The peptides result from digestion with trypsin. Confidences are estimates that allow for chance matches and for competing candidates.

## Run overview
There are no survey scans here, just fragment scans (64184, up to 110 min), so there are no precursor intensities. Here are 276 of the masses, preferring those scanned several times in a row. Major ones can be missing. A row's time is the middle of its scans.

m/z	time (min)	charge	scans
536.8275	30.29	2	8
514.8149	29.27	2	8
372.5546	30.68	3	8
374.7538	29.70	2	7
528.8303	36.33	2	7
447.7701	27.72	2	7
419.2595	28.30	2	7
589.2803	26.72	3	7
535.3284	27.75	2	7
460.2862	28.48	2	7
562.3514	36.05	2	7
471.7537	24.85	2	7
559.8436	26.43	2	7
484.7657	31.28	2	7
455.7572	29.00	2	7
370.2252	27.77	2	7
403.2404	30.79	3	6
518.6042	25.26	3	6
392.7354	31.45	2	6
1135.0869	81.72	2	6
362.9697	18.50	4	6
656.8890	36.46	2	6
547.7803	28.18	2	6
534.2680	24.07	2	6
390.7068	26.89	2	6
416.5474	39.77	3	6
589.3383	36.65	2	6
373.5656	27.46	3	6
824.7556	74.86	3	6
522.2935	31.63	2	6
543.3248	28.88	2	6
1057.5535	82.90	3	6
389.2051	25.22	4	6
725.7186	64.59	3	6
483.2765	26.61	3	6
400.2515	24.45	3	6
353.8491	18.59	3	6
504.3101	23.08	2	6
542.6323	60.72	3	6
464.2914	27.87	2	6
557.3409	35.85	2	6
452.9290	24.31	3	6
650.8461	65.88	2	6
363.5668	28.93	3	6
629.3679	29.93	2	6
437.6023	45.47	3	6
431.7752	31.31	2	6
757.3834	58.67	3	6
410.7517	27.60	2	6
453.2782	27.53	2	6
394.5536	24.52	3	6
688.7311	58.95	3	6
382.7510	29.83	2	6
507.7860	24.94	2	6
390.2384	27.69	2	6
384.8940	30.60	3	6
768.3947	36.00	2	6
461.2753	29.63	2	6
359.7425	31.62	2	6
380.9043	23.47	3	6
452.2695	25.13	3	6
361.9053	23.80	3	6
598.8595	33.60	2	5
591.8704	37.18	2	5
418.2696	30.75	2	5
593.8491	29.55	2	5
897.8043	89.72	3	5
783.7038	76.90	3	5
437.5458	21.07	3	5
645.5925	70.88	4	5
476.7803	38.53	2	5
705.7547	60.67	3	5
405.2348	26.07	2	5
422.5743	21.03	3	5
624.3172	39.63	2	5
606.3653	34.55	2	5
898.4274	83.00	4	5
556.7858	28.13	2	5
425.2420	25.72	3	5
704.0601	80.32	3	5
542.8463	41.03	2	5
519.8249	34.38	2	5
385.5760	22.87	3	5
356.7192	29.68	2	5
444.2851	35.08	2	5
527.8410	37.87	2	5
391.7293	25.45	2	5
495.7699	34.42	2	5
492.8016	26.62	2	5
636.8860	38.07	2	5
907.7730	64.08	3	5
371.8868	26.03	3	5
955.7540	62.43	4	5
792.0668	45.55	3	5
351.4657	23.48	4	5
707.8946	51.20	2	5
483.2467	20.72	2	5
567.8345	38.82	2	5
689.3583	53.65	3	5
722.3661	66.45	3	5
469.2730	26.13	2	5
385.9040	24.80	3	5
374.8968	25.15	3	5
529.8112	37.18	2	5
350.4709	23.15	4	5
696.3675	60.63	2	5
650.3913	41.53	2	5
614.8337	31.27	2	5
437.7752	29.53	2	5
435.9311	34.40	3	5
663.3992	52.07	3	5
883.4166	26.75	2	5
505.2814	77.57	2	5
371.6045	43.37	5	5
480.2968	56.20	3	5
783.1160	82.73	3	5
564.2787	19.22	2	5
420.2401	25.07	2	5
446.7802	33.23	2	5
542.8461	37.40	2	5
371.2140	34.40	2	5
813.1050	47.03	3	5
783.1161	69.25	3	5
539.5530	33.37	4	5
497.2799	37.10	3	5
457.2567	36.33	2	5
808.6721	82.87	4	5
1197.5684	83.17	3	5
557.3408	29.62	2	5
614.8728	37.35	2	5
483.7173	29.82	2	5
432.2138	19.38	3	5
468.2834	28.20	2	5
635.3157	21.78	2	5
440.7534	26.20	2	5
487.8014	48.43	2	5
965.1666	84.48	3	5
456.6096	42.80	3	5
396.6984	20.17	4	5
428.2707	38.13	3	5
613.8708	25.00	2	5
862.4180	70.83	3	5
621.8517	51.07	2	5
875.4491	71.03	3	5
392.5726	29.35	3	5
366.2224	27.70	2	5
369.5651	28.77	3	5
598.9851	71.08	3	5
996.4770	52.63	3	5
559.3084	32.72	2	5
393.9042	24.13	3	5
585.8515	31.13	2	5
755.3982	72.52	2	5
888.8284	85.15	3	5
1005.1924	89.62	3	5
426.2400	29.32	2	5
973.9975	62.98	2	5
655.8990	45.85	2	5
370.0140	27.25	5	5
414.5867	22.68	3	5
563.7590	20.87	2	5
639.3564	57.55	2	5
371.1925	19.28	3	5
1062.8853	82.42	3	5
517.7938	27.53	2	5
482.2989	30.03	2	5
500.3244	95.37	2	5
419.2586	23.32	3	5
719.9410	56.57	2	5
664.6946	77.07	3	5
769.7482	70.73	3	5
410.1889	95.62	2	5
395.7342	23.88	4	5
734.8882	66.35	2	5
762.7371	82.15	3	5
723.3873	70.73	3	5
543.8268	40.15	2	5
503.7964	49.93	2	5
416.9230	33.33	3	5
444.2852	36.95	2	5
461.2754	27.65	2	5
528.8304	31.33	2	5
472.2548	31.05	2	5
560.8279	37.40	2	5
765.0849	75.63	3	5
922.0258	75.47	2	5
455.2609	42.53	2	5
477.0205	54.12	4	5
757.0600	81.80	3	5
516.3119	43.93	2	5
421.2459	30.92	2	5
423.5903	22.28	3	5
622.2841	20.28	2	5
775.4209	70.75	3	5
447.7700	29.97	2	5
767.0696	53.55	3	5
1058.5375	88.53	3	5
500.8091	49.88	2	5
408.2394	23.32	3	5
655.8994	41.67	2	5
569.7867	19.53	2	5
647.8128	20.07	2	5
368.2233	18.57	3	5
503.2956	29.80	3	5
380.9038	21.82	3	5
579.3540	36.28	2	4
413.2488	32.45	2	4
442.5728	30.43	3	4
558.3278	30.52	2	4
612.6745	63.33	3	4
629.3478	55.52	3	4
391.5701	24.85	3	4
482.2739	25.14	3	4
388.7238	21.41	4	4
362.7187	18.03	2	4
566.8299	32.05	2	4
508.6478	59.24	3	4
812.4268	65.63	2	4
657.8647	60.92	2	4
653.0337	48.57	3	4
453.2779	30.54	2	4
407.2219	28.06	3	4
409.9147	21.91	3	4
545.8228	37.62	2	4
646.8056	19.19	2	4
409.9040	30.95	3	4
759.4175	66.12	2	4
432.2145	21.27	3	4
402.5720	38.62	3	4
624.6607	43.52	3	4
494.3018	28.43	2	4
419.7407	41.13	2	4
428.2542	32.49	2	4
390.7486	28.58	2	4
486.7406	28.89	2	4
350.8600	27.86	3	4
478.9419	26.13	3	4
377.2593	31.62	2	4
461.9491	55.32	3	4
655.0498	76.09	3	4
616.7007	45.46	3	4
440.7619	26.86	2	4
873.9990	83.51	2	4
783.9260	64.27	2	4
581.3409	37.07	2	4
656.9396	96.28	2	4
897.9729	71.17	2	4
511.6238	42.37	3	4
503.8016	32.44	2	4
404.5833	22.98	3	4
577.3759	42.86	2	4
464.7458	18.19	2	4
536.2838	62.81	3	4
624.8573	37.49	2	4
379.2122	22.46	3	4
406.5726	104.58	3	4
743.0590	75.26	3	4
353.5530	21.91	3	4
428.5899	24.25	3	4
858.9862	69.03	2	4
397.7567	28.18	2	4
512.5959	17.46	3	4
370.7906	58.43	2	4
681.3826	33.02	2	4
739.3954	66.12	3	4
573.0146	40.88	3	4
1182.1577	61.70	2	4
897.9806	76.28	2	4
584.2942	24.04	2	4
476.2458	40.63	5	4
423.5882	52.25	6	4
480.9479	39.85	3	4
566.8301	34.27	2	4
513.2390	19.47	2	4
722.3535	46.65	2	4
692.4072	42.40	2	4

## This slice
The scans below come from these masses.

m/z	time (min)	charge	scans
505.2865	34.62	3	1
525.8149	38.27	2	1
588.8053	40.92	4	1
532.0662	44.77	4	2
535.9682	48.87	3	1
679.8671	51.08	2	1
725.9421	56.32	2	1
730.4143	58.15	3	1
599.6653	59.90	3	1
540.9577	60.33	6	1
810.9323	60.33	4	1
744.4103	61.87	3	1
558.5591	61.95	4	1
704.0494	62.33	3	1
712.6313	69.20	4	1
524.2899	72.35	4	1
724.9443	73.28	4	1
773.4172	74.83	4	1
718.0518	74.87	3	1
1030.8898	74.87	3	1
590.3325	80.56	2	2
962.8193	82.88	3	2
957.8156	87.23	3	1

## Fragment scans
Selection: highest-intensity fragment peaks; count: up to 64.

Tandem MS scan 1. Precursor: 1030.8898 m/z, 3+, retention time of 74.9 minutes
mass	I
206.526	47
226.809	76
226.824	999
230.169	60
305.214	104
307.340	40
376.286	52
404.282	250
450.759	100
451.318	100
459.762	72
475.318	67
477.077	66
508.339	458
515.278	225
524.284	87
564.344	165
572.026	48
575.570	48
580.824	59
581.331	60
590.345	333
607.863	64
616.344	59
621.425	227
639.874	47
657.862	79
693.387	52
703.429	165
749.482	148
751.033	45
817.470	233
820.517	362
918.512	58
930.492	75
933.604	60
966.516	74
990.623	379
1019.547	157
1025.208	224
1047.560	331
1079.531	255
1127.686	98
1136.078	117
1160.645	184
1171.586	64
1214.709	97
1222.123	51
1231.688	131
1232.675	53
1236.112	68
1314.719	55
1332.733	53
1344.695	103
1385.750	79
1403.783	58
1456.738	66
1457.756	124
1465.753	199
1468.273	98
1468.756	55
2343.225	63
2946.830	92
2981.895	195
Annotated peaks: 451.318 [y1 +K[+304.2071]], 508.339 [y2 +G], 621.425 [y3 +I], 749.482 [y4 +Q], 820.517 [y5 +A], 933.604 [y6 +I], 990.623 [y7 +G], 1127.686 [y8 +H], 564.344 [y8++], 1214.709 [y9 +S], 607.863 [y9++], 930.492 [y15++], 404.282 [b1 +[+304.2071]-V], 475.318 [b2 +A], 590.345 [b3 +D], 703.429 [b4 +L], 817.470 [b5 +N], 918.512 [b6 +T], 1047.560 [b7 +E], 1160.645 [b8 +I], 1231.688 [b9 +A], 1332.733 [b10 +T], 1403.783 [b11 +A], 1079.531 [b18++], 1136.078 [b19++ +I], 1171.586 [b20++ +A], 1314.719 [b10-H2O], 1385.750 [b11-H2O], 376.286 [a1], 1025.208 [precursor-NH3+++], 305.214 [cleaved tag]
Peptide call: [+304.2071]-VADLNTEIATASEEQSHGIAQIGK[+304.2071] (confident, 99%)

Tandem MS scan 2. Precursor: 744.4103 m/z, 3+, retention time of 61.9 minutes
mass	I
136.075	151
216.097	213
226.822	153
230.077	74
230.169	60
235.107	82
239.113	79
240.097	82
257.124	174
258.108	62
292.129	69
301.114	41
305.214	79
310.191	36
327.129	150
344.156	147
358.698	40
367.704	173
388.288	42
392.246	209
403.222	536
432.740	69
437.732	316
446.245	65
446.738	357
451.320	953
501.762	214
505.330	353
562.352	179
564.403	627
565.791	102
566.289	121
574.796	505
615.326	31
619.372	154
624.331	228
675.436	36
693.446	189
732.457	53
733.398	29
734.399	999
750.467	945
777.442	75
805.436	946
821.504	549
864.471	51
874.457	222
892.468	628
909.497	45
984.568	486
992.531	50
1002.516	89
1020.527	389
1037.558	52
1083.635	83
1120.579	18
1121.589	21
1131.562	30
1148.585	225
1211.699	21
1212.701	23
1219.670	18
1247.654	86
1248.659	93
Annotated peaks: 451.320 [y1 +K[+304.2071]], 564.403 [y2 +L], 693.446 [y3 +E], 750.467 [y4 +G], 821.504 [y5 +A], 984.568 [y6 +Y], 1083.635 [y7 +V], 1211.699 [y8 +Q], 392.246 [b1 +[+304.2071]-S], 505.330 [b2 +I], 562.352 [b3 +G], 619.372 [b4 +G], 734.399 [b5 +D], 805.436 [b6 +A], 892.468 [b7 +S], 1020.527 [b8 +Q], 1148.585 [b9 +Q], 1247.654 [b10 +V], 675.436 [y3-H2O], 732.457 [y4-H2O], 874.457 [b7-H2O], 1002.516 [b8-H2O], 1131.562 [b9-NH3], 777.442 [a6], 864.471 [a7], 992.531 [a8], 216.097 [int SQ], 230.077 [int GGD], 235.107 [int YA], 240.097 [int AGE-H2O], 257.124 [int QQ], 258.108 [int AGE], 292.129 [int YAG], 301.114 [int GGDA], 344.156 [int SQQ], 136.075 [immonium Y], 305.214 [cleaved tag], 1212.701 [y8 isotope], 1248.659 [b10 isotope]
Peptide call: [+304.2071]-SIGGDASQQVYAGELK[+304.2071] (confident, 99%)

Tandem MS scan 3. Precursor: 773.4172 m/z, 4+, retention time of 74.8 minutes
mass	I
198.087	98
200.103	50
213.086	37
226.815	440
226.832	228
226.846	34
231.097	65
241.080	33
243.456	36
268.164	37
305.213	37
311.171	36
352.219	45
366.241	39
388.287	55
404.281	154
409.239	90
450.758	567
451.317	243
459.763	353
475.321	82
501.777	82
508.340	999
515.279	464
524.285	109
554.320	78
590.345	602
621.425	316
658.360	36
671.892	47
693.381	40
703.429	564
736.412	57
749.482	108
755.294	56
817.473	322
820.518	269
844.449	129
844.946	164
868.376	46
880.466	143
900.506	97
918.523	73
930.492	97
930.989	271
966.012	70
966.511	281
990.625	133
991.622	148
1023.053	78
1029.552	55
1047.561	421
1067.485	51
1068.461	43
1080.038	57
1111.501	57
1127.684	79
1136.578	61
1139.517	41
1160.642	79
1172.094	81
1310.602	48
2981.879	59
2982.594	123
Same neutral mass as scan 1, in a different charge state and at about the same time. Shared peaks include that scan's y1, y2, y3, y4, y5, y7, y8 and y15++.
Annotated peaks: 451.317 [y1 +K[+304.2071]], 508.340 [y2 +G], 621.425 [y3 +I], 749.482 [y4 +Q], 820.518 [y5 +A], 990.625 [y7 +GI], 1127.684 [y8 +H], 671.892 [y10++ +QS], 736.412 [y11++ +E], 844.449 [y13++ +SE], 930.492 [y15++ +TA], 966.012 [y16++ +A], 404.281 [b1 +[+304.2071]-V], 475.321 [b2 +A], 590.345 [b3 +D], 703.429 [b4 +L], 817.473 [b5 +N], 918.523 [b6 +T], 1047.561 [b7 +E], 1160.642 [b8 +I], 900.506 [b6-H2O], 1029.552 [b7-H2O], 200.103 [int AQ], 213.086 [int TE-H2O], 231.097 [int TE], 305.213 [cleaved tag], 844.946 [y13++ isotope], 991.622 [y7 isotope]
Peptide call: [+304.2071]-VADLNTEIATASEEQSHGIAQIGK[+304.2071] (confident, 99%)

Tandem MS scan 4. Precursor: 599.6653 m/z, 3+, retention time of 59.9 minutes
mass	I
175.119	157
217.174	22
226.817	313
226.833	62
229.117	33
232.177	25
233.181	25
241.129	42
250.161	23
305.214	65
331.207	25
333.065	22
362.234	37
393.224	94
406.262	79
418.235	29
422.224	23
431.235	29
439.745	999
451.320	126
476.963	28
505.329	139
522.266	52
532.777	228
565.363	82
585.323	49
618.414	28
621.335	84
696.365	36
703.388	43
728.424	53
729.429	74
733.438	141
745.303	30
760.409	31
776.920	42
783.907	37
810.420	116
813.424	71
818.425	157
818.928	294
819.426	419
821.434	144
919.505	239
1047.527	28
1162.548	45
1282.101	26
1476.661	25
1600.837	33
Annotated peaks: 175.119 [y1 +R], 393.224 [y3 +FA], 522.266 [y4 +E], 621.335 [y5 +V], 439.745 [y7++ +TR], 532.777 [y9++ +AD], 696.365 [y12++ +VLD], 406.262 [b1 +[+304.2071]-T], 505.329 [b2 +V], 618.414 [b3 +L], 733.438 [b4 +D], 919.505 [b6 +AD], 760.409 [y6-NH3], 431.235 [y7-NH3++], 1047.527 [y9-NH3], 1162.548 [y10-NH3], 229.117 [int LD], 305.214 [cleaved tag]
Peptide call: [+304.2071]-TVLDADTRVEFAR (confident, 99%)

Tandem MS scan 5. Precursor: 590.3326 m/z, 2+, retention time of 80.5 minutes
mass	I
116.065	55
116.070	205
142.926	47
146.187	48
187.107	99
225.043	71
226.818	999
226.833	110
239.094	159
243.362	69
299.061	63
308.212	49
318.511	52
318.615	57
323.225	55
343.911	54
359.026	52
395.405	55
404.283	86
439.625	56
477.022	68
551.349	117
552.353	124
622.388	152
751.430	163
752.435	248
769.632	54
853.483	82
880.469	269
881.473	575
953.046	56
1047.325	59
Annotated peaks: 116.070 [y1 +P], 187.107 [y2 +A], 404.283 [b1 +[+304.2071]-V], 551.349 [b2 +F], 622.388 [b3 +A], 751.430 [b4 +E], 880.469 [b5 +E]
Peptide call: [+304.2071]-VFAEELAP (confident, 99%)

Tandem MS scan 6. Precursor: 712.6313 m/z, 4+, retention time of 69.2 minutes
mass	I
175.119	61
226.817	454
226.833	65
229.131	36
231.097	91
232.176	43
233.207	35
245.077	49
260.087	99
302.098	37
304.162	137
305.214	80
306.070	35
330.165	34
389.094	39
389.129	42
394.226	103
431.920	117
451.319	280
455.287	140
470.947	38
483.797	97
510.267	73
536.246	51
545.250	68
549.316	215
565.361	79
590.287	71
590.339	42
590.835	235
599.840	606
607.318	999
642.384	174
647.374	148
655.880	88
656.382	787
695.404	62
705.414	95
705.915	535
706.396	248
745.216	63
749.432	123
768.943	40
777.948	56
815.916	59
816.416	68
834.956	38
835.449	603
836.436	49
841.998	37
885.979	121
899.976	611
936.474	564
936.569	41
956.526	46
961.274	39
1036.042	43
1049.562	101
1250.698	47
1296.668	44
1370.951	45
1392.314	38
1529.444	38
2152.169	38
Annotated peaks: 175.119 [y1 +R], 510.267 [y4 +TYA], 607.318 [y5 +P], 304.162 [y5++], 936.474 [y8 +TEV], 1049.562 [y9 +I], 455.287 [b3++ +[+304.2071]-GK[+304.2071]D], 483.797 [b4++ +G], 549.316 [b5++ +M], 599.840 [b6++ +T], 656.382 [b7++ +I], 705.915 [b8++ +V], 749.432 [b9++ +S], 777.948 [b10++ +G], 835.449 [b11++ +D], 899.976 [b12++ +E], 956.526 [b13++ +I], 229.131 [y2-NH3], 590.287 [y5-NH3], 816.416 [y15-H2O++], 590.835 [b6-H2O++], 647.374 [b7-H2O++], 768.943 [b10-H2O++], 231.097 [int TE], 245.077 [int DE], 260.087 [int SGD], 302.098 [int GDE], 330.165 [int TEV], 389.129 [int SGDE], 305.214 [cleaved tag]
Peptide call: [+304.2071]-GK[+304.2071]DGMTIVSGDEITEVPTYAR (confident, 99%)

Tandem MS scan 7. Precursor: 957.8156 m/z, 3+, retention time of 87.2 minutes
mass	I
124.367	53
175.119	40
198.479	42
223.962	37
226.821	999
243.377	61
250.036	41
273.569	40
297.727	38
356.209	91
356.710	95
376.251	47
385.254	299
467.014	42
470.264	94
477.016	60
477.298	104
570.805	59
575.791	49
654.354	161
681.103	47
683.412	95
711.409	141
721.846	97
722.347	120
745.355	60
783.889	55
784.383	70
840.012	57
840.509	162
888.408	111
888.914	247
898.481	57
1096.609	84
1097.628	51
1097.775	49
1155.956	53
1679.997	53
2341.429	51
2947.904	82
Annotated peaks: 175.119 [y1 +R], 385.254 [y3 +PL], 654.354 [y6 +PGD], 898.481 [y8 +LM], 1096.609 [y10 +VV], 376.251 [b1 +[+304.2071]-A], 477.298 [b2 +T], 711.409 [b4 +PH], 356.209 [b4++], 470.264 [b6++ +IN[+0.9840]], 721.846 [b11++], 888.408 [b14++ +FAD], 683.412 [a4], 722.347 [b11++ isotope]
Peptide call: [+304.2071]-ATPHIN[+0.9840]AEMGDFADVVLMPGDPLR (fairly confident, 85%)

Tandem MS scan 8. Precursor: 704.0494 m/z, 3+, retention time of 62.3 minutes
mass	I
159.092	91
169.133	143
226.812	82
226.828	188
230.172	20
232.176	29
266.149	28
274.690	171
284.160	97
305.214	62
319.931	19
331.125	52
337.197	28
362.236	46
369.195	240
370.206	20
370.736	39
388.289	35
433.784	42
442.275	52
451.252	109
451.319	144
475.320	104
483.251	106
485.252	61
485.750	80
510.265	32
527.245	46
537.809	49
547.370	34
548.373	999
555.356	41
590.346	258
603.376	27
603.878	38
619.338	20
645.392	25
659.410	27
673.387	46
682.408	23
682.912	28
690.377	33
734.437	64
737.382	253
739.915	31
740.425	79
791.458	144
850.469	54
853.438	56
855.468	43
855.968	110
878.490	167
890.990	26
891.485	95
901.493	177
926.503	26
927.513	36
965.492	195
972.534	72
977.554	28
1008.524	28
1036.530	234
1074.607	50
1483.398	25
Annotated peaks: 451.319 [y1 +K[+304.2071]], 548.373 [y2 +P], 274.690 [y2++], 734.437 [y4 +GE], 791.458 [y5 +G], 878.490 [y6 +S], 977.554 [y7 +V], 1074.607 [y8 +P], 537.809 [y8++], 362.236 [b1 +[+304.2071]-G], 475.320 [b2 +I], 590.346 [b3 +D], 737.382 [b4 +M[+15.9949]], 850.469 [b5 +L], 965.492 [b6 +D], 1036.530 [b7 +A], 659.410 [y3-H2O], 673.387 [b4-CH4SO], 901.493 [b6-CH4SO], 972.534 [b7-CH4SO], 266.149 [int PVS-H2O], 284.160 [int PVS], 331.125 [int SGGE], 527.245 [int PVSGGE], 305.214 [cleaved tag]
Peptide call: [+304.2071]-GIDM[+15.9949]LDAPVSGGEPK[+304.2071] (confident, 99%)

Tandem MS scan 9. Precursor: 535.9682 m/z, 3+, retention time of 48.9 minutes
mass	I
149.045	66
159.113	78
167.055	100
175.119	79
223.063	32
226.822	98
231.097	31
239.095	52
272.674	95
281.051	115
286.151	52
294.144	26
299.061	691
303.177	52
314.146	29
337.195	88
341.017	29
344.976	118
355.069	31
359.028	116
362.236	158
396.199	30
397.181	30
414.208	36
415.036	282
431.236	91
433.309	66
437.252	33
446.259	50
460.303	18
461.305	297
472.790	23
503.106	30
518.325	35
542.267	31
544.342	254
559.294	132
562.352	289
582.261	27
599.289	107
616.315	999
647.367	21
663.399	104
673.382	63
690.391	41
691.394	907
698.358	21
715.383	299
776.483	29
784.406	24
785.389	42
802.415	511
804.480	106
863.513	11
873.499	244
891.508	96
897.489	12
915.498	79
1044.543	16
Annotated peaks: 175.119 [y1 +R], 303.177 [y2 +Q], 431.236 [y3 +Q], 559.294 [y4 +Q], 616.315 [y5 +G], 715.383 [y6 +V], 802.415 [y7 +S], 915.498 [y8 +L], 1044.543 [y9 +E], 362.236 [b1 +[+304.2071]-G], 461.305 [b2 +V], 562.352 [b3 +T], 691.394 [b4 +E], 804.480 [b5 +L], 891.508 [b6 +S], 286.151 [y2-NH3], 414.208 [y3-NH3], 542.267 [y4-NH3], 599.289 [y5-NH3], 698.358 [y6-NH3], 784.406 [y7-H2O], 785.389 [y7-NH3], 897.489 [y8-H2O], 544.342 [b3-H2O], 673.382 [b4-H2O], 873.499 [b6-H2O], 433.309 [a2], 663.399 [a4], 776.483 [a5], 863.513 [a6], 231.097 [int TE], 314.146 [int GQQ]
Peptide call: [+304.2071]-GVTELSVGQQQR (confident, 99%)

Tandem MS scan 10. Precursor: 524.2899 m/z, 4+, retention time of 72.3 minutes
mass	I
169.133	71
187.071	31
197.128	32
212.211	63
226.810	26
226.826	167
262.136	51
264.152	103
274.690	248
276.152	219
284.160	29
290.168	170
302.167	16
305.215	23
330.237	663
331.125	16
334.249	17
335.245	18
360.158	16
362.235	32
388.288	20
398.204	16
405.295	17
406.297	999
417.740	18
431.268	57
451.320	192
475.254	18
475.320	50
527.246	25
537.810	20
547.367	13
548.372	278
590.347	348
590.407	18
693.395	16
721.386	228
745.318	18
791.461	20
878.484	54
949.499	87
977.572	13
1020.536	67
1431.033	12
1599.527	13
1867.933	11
Compared with scan 8, the neutral mass is about 16.00 Da lighter. The peaks in common include scan 8's b2, b3, y1, y2, y2++, y5, y6 and y8++. Moved by the same mass: scan 8's b4 to 721.386, b6 to 949.499, b7 to 1020.536.
Annotated peaks: 451.320 [y1 +K[+304.2071]], 548.372 [y2 +P], 274.690 [y2++], 791.461 [y5 +GGE], 878.484 [y6 +S], 537.810 [y8++ +PV], 362.235 [b1 +[+304.2071]-G], 475.320 [b2 +I], 590.347 [b3 +D], 721.386 [b4 +M], 949.499 [b6 +LD], 1020.536 [b7 +A], 693.395 [a4], 284.160 [int PVS], 331.125 [int SGGE], 360.158 [int IDM], 398.204 [int PVSGG], 527.246 [int PVSGGE], 305.215 [cleaved tag]
Peptide call: [+304.2071]-GIDMLDAPVSGGEPK[+304.2071] (confident, 99%)

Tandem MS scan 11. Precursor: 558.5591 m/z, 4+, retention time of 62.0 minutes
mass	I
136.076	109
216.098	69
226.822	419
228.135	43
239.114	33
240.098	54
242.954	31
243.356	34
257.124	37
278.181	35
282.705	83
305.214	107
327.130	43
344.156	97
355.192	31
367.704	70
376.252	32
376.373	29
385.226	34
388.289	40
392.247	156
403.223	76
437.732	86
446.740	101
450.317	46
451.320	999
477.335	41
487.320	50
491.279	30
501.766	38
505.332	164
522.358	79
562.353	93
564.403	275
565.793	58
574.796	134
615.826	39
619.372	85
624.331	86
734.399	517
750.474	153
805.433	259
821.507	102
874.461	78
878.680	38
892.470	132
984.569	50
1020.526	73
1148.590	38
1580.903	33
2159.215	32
The same neutral mass as scan 2, at another charge and at about the same time. Shared peaks include that scan's b7, b8, b9, y1, y2, y4, y5 and y6.
Annotated peaks: 451.320 [y1 +K[+304.2071]], 564.403 [y2 +L], 282.705 [y2++], 750.474 [y4 +GE], 821.507 [y5 +A], 984.569 [y6 +Y], 392.247 [b1 +[+304.2071]-S], 505.332 [b2 +I], 562.353 [b3 +G], 619.372 [b4 +G], 734.399 [b5 +D], 805.433 [b6 +A], 892.470 [b7 +S], 1020.526 [b8 +Q], 1148.590 [b9 +Q], 487.320 [b2-H2O], 874.461 [b7-H2O], 477.335 [a2], 216.098 [int SQ], 228.135 [int QV], 257.124 [int QQ], 344.156 [int SQQ], 136.076 [immonium Y], 305.214 [cleaved tag]
Peptide call: [+304.2071]-SIGGDASQQVYAGELK[+304.2071] (confident, 99%)

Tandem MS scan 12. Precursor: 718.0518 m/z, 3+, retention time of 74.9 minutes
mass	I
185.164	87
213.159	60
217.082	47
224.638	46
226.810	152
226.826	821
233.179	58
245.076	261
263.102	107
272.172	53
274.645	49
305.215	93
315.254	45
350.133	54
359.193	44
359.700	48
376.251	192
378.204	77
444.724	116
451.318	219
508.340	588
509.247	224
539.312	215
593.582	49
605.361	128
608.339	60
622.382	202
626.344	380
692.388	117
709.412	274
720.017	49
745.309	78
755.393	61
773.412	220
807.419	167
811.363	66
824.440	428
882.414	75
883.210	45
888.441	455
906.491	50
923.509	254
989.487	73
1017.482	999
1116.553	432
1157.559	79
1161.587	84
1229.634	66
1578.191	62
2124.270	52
Annotated peaks: 451.318 [y1 +K[+304.2071]], 508.340 [y2 +G], 622.382 [y3 +N], 709.412 [y4 +S], 824.440 [y5 +D], 923.509 [y6 +V], 807.419 [y12++], 376.251 [b1 +[+304.2071]-A], 539.312 [b2 +Y], 626.344 [b3 +S], 773.412 [b4 +F], 888.441 [b5 +D], 1017.482 [b6 +E], 1116.553 [b7 +V], 1229.634 [b8 +I], 605.361 [y3-NH3], 692.388 [y4-NH3], 608.339 [b3-H2O], 989.487 [a6], 185.164 [int VI-CO], 213.159 [int VI], 217.082 [int DE-CO], 245.076 [int DE], 263.102 [int FD], 350.133 [int SFD], 305.215 [cleaved tag]
Peptide call: [+304.2071]-AYSFDEVIVDSNGK[+304.2071] (confident, 99%)

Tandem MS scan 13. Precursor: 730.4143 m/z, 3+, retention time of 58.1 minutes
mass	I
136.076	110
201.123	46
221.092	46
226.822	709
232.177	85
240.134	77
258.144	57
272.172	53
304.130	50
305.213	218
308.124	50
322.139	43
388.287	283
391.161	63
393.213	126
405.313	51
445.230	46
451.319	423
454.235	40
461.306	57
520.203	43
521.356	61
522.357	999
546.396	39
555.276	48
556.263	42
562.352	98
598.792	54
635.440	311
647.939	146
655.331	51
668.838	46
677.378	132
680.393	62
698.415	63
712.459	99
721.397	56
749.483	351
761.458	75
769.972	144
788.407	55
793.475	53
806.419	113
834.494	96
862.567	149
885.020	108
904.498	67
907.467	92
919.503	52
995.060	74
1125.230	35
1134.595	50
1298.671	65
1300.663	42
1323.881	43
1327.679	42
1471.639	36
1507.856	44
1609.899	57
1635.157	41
Annotated peaks: 451.319 [y1 +K[+304.2071]], 522.357 [y2 +A], 635.440 [y3 +I], 749.483 [y4 +N], 862.567 [y5 +L], 647.939 [y6++ +K[+304.2071]], 712.459 [y7++ +E], 769.972 [y8++ +D], 834.494 [y9++ +E], 885.020 [y10++ +T], 995.060 [y12++ +GY], 201.123 [b2 +LS], 258.144 [b3 +G], 1327.679 [b9], 761.458 [y8-NH3++], 240.134 [b3-H2O], 655.331 [b9-H2O++], 221.092 [int GY], 304.130 [int GYT-H2O], 308.124 [int SGY], 322.139 [int GYT], 546.396 [int K[+304.2071]L], 562.352 [int EK[+304.2071]], 677.378 [int DEK[+304.2071]], 806.419 [int EDEK[+304.2071]], 136.076 [immonium Y], 305.213 [cleaved tag]
Peptide call: LSGYTEDEK[+304.2071]LNIAK[+304.2071] (confident, 99%)

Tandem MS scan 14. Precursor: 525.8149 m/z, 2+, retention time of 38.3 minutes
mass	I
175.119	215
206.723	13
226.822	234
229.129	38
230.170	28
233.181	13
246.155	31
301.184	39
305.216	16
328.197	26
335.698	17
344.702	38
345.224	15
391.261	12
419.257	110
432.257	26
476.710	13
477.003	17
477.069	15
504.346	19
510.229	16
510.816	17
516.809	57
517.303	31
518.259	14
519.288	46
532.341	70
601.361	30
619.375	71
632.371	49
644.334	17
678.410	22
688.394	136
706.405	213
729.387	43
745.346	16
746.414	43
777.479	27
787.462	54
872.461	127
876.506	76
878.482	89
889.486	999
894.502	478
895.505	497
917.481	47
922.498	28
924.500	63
Annotated peaks: 175.119 [y1 +R], 246.155 [y2 +A], 345.224 [y3 +V], 432.257 [y4 +S], 519.288 [y5 +S], 632.371 [y6 +I], 419.257 [b1 +[+304.2071]-N], 532.341 [b2 +I], 619.375 [b3 +S], 706.405 [b4 +S], 876.506 [b6 +VA], 229.129 [y2-NH3], 328.197 [y3-NH3], 601.361 [b3-H2O], 688.394 [b4-H2O], 787.462 [b5-H2O], 391.261 [a1], 504.346 [a2], 678.410 [a4], 516.809 [precursor-H2O++], 517.303 [precursor-NH3++], 305.216 [cleaved tag]
Peptide call: [+304.2071]-NISSVAR (confident, 99%)

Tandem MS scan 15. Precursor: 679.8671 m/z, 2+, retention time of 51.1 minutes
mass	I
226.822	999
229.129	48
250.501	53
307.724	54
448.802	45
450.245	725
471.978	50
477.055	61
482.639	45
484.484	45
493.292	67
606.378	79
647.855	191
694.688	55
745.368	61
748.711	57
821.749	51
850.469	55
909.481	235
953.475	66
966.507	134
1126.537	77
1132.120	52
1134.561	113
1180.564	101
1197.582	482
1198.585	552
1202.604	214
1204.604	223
Annotated peaks: 450.245 [y4], 953.475 [y9], 493.292 [b2 +[+304.2071]-TS], 606.378 [b3 +L], 909.481 [b6 +STD], 966.507 [b7 +G], 229.129 [y2-NH3]
Peptide call: [+304.2071]-TSLSTDGFAR (confident, 98%)

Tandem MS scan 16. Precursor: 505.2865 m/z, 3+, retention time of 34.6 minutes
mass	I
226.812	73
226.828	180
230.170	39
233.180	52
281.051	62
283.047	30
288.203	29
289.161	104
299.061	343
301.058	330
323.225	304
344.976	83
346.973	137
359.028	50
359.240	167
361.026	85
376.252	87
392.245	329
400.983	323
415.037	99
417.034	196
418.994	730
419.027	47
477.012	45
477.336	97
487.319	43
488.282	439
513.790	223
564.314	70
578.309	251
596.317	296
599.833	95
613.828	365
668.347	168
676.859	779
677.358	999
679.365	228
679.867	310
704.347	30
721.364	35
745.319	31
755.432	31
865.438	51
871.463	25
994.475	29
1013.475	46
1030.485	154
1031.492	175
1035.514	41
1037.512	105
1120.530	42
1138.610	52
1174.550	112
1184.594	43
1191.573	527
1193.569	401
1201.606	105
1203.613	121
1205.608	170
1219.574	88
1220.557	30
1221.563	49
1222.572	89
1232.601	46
Annotated peaks: 288.203 [y2 +IR], 359.240 [y3 +A], 488.282 [y4 +E], 1138.610 [y9], 376.252 [b1 +[+304.2071]-A], 755.432 [b4 +EHL], 513.790 [b6++ +RD], 578.309 [b7++ +E], 613.828 [b8++ +A]
Peptide call: [+304.2071]-AEHLRDEAIR (fairly confident, 90%)

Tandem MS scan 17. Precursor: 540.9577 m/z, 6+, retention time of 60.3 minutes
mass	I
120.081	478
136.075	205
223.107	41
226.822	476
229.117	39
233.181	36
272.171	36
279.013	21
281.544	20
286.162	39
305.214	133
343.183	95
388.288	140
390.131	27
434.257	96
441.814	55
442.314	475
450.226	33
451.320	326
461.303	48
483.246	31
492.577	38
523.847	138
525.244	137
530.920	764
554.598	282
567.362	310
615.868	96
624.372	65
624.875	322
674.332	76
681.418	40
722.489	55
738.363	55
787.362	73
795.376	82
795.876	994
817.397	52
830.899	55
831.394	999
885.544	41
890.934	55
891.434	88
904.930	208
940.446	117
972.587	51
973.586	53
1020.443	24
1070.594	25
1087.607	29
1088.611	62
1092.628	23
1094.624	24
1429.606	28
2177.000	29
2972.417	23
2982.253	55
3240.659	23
Annotated peaks: 451.320 [y1 +K[+304.2071]], 442.314 [y2++ +K[+304.2071]], 523.847 [y3++ +Y], 567.362 [y4++ +S], 624.875 [y5++ +D], 681.418 [y6++ +I], 434.257 [b1 +[+304.2071]-E], 286.162 [b2++ +H], 343.183 [b3++ +N], 674.332 [b8++], 738.363 [b9++ +Q], 492.577 [b9+++], 795.876 [b10++ +D], 530.920 [b10+++], 831.394 [b11++ +A], 554.598 [b11+++], 904.930 [b12++ +F], 940.446 [b13++ +A], 615.868 [y5-H2O++], 787.362 [b10-NH3++], 229.117 [int ID], 120.081 [immonium F], 136.075 [immonium Y], 305.214 [cleaved tag]
Peptide call: [+304.2071]-EHNFTREEQDAFAIDSYK[+304.2071]K[+304.2071] (confident, 99%)

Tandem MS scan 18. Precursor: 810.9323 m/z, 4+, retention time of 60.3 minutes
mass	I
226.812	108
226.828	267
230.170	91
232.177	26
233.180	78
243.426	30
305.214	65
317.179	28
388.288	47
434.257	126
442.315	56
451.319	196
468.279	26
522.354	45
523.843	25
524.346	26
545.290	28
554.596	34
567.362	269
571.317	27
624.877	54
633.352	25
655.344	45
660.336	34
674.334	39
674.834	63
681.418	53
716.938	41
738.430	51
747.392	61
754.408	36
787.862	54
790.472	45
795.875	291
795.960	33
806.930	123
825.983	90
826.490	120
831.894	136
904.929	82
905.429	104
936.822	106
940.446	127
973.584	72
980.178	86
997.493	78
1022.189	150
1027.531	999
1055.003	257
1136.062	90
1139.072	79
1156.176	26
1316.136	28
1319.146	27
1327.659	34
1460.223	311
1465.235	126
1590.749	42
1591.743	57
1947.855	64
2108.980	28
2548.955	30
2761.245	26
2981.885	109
The same neutral mass as scan 17, at another charge and at about the same time. Shared peaks include scan 17's b12++, b13++, y1, y2++, y3++, y4++, y5++ and y6++.
Annotated peaks: 451.319 [y1 +K[+304.2071]], 442.315 [y2++ +K[+304.2071]], 523.843 [y3++ +Y], 567.362 [y4++ +S], 624.877 [y5++ +D], 681.418 [y6++ +I], 716.938 [y7++ +A], 790.472 [y8++ +F], 825.983 [y9++ +A], 434.257 [b1 +[+304.2071]-E], 571.317 [b2 +H], 545.290 [b6++], 674.334 [b8++ +EE], 1590.749 [b10 +QD], 795.875 [b10++], 554.596 [b11+++ +A], 904.929 [b12++ +F], 940.446 [b13++ +A], 305.214 [cleaved tag], 524.346 [y3++ isotope], 674.834 [b8++ isotope], 826.490 [y9++ isotope], 905.429 [b12++ isotope], 1591.743 [b10 isotope]
Peptide call: [+304.2071]-EHNFTREEQDAFAIDSYK[+304.2071]K[+304.2071] (confident, 99%)

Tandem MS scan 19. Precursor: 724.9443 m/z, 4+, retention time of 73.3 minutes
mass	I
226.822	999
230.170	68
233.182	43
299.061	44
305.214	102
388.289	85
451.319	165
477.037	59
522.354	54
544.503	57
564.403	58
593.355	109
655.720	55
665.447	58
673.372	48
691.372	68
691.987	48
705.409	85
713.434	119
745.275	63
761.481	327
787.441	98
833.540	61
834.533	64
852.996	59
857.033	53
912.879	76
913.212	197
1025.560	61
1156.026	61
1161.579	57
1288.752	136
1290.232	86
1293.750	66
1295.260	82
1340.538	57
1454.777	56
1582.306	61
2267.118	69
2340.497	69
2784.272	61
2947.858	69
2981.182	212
Annotated peaks: none
Peptide call: unknown

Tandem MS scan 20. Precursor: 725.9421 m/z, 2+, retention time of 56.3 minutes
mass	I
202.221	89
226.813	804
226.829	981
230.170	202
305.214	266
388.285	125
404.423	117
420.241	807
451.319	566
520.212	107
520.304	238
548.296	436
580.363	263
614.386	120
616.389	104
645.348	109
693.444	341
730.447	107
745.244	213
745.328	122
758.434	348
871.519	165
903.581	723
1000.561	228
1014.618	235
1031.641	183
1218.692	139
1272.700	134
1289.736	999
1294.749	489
Annotated peaks: 451.319 [y1 +K[+304.2071]], 580.363 [y2 +E], 693.444 [y3 +L], 903.581 [y5 +PI], 1031.641 [y6 +Q], 420.241 [b1 +[+304.2071]-D], 548.296 [b2 +Q], 645.348 [b3 +P], 758.434 [b4 +I], 871.519 [b5 +L], 1000.561 [b6 +E], 1014.618 [y6-NH3], 520.304 [a2], 305.214 [cleaved tag]
Peptide call: [+304.2071]-DQPILEK[+304.2071] (confident, 99%)

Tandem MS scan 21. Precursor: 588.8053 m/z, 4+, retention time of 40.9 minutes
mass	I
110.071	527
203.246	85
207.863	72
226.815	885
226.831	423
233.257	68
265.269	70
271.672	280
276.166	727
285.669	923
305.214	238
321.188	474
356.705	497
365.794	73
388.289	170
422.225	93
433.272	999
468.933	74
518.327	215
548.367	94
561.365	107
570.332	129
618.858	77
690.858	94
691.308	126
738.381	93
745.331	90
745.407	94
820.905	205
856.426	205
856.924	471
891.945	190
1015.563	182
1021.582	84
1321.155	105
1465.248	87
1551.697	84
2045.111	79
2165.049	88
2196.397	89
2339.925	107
Annotated peaks: 276.166 [y2 +TR], 691.308 [y5 +WND], 690.858 [y8++ +K[+304.2071]EQ], 820.905 [y10++ +ME], 856.426 [y11++ +A], 891.945 [y12++ +A], 433.272 [b1 +[+304.2071]-Q], 570.332 [b2 +H], 285.669 [b2++], 321.188 [b3++ +A], 356.705 [b4++ +A], 422.225 [b5++ +M], 468.933 [b7+++ +EK[+304.2071]], 110.071 [immonium H], 305.214 [cleaved tag]
Peptide call: [+304.2071]-QHAAMEK[+304.2071]EQWNDTR (confident, 99%)

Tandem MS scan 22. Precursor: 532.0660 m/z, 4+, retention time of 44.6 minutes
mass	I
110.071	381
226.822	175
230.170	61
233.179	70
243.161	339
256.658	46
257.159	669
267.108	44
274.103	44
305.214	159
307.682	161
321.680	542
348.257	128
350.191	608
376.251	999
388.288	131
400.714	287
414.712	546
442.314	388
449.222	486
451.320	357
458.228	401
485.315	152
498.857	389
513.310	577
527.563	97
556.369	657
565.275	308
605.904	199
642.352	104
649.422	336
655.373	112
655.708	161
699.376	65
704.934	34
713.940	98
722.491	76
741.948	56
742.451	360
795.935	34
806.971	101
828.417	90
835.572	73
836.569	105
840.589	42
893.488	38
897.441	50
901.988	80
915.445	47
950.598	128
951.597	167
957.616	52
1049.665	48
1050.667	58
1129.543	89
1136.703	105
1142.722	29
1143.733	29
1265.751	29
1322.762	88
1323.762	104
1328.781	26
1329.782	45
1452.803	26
Annotated peaks: 451.320 [y1 +K[+304.2071]], 442.314 [y2++ +K[+304.2071]], 498.857 [y3++ +I], 556.369 [y4++ +D], 605.904 [y5++ +V], 649.422 [y6++ +S], 713.940 [y7++ +E], 742.451 [y8++ +G], 806.971 [y9++ +E], 376.251 [b1 +[+304.2071]-A], 513.310 [b2 +H], 257.159 [b2++], 642.352 [b3 +E], 321.680 [b3++], 699.376 [b4 +G], 350.191 [b4++], 828.417 [b5 +E], 414.712 [b5++], 915.445 [b6 +S], 458.228 [b6++], 1129.543 [b8 +VD], 565.275 [b8++], 704.934 [y7-H2O++], 897.441 [b6-H2O], 449.222 [b6-H2O++], 348.257 [a1], 485.315 [a2], 527.563 [precursor-H2O++++], 267.108 [int HE], 274.103 [int GES], 110.071 [immonium H], 305.214 [cleaved tag]
Peptide call: [+304.2071]-AHEGESVDIK[+304.2071]K[+304.2071] (confident, 99%)

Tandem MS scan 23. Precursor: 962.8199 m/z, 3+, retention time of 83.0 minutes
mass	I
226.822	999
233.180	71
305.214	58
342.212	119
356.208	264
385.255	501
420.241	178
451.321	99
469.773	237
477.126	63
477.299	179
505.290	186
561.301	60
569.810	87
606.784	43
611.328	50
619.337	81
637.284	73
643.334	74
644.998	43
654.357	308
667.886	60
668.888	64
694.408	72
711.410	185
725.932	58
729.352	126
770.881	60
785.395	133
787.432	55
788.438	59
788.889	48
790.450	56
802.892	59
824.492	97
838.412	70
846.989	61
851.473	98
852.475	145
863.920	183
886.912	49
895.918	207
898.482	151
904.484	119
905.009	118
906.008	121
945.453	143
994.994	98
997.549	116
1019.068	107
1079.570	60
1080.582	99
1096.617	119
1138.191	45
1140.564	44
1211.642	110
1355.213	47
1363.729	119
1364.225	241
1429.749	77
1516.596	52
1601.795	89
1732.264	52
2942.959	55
Compared with scan 7, the neutral mass is about 15.01 Da heavier. Recurring here: that scan's b2, b4, b4++, y3, y6, y8 and y10. Shifted by that mass, divided by the ion's charge: scan 7's b11++ to 729.352, b14++ to 895.918.
Annotated peaks: 385.255 [y3 +PLR], 654.357 [y6 +PGD], 785.395 [y7 +M], 898.482 [y8 +L], 997.549 [y9 +V], 1096.617 [y10 +V], 1211.642 [y11 +D], 1429.749 [y13 +FA], 1601.795 [y15 +GD], 477.299 [b2 +[+304.2071]-AT], 711.410 [b4 +PH], 356.208 [b4++], 824.492 [b5 +I], 469.773 [b6++ +N], 505.290 [b7++ +A], 569.810 [b8++ +E], 643.334 [b9++ +M[+15.9949]], 729.352 [b11++ +GD], 802.892 [b12++ +F], 838.412 [b13++ +A], 895.918 [b14++ +D], 945.453 [b15++ +V], 994.994 [b16++ +V], 561.301 [b8-NH3++], 886.912 [b14-H2O++], 305.214 [cleaved tag]
Peptide call: [+304.2071]-ATPHINAEM[+15.9949]GDFADVVLMPGDPLR (confident, 99%)
Probable co-eluting peptide: [+304.2071]-DQAGIDK[+304.2071]IMIDLDGTENK[+304.2071]/3 at m/z 963.53, with 451.321 [y1], 619.337 [b3], 694.408 [y3], 852.475 [y5], 1080.582 [y7]

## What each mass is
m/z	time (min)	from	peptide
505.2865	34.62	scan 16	[+304.2071]-AEHLRDEAIR
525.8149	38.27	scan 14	[+304.2071]-NISSVAR
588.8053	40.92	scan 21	[+304.2071]-QHAAMEK[+304.2071]EQWNDTR
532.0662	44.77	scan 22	[+304.2071]-AHEGESVDIK[+304.2071]K[+304.2071]
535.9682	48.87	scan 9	[+304.2071]-GVTELSVGQQQR
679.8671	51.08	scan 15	[+304.2071]-TSLSTDGFAR
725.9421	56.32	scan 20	[+304.2071]-DQPILEK[+304.2071]
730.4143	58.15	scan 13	LSGYTEDEK[+304.2071]LNIAK[+304.2071]
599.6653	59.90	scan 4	[+304.2071]-TVLDADTRVEFAR
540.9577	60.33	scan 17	[+304.2071]-EHNFTREEQDAFAIDSYK[+304.2071]K[+304.2071]
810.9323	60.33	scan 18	[+304.2071]-EHNFTREEQDAFAIDSYK[+304.2071]K[+304.2071]
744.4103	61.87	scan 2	[+304.2071]-SIGGDASQQVYAGELK[+304.2071]
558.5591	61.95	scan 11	[+304.2071]-SIGGDASQQVYAGELK[+304.2071]
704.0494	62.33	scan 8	[+304.2071]-GIDM[+15.9949]LDAPVSGGEPK[+304.2071]
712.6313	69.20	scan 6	[+304.2071]-GK[+304.2071]DGMTIVSGDEITEVPTYAR
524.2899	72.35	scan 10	[+304.2071]-GIDMLDAPVSGGEPK[+304.2071]
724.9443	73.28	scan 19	no label
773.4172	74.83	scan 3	[+304.2071]-VADLNTEIATASEEQSHGIAQIGK[+304.2071]
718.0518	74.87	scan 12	[+304.2071]-AYSFDEVIVDSNGK[+304.2071]
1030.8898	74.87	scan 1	[+304.2071]-VADLNTEIATASEEQSHGIAQIGK[+304.2071]
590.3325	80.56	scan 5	[+304.2071]-VFAEELAP
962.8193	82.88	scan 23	[+304.2071]-ATPHINAEM[+15.9949]GDFADVVLMPGDPLR
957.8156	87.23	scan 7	[+304.2071]-ATPHIN[+0.9840]AEMGDFADVVLMPGDPLR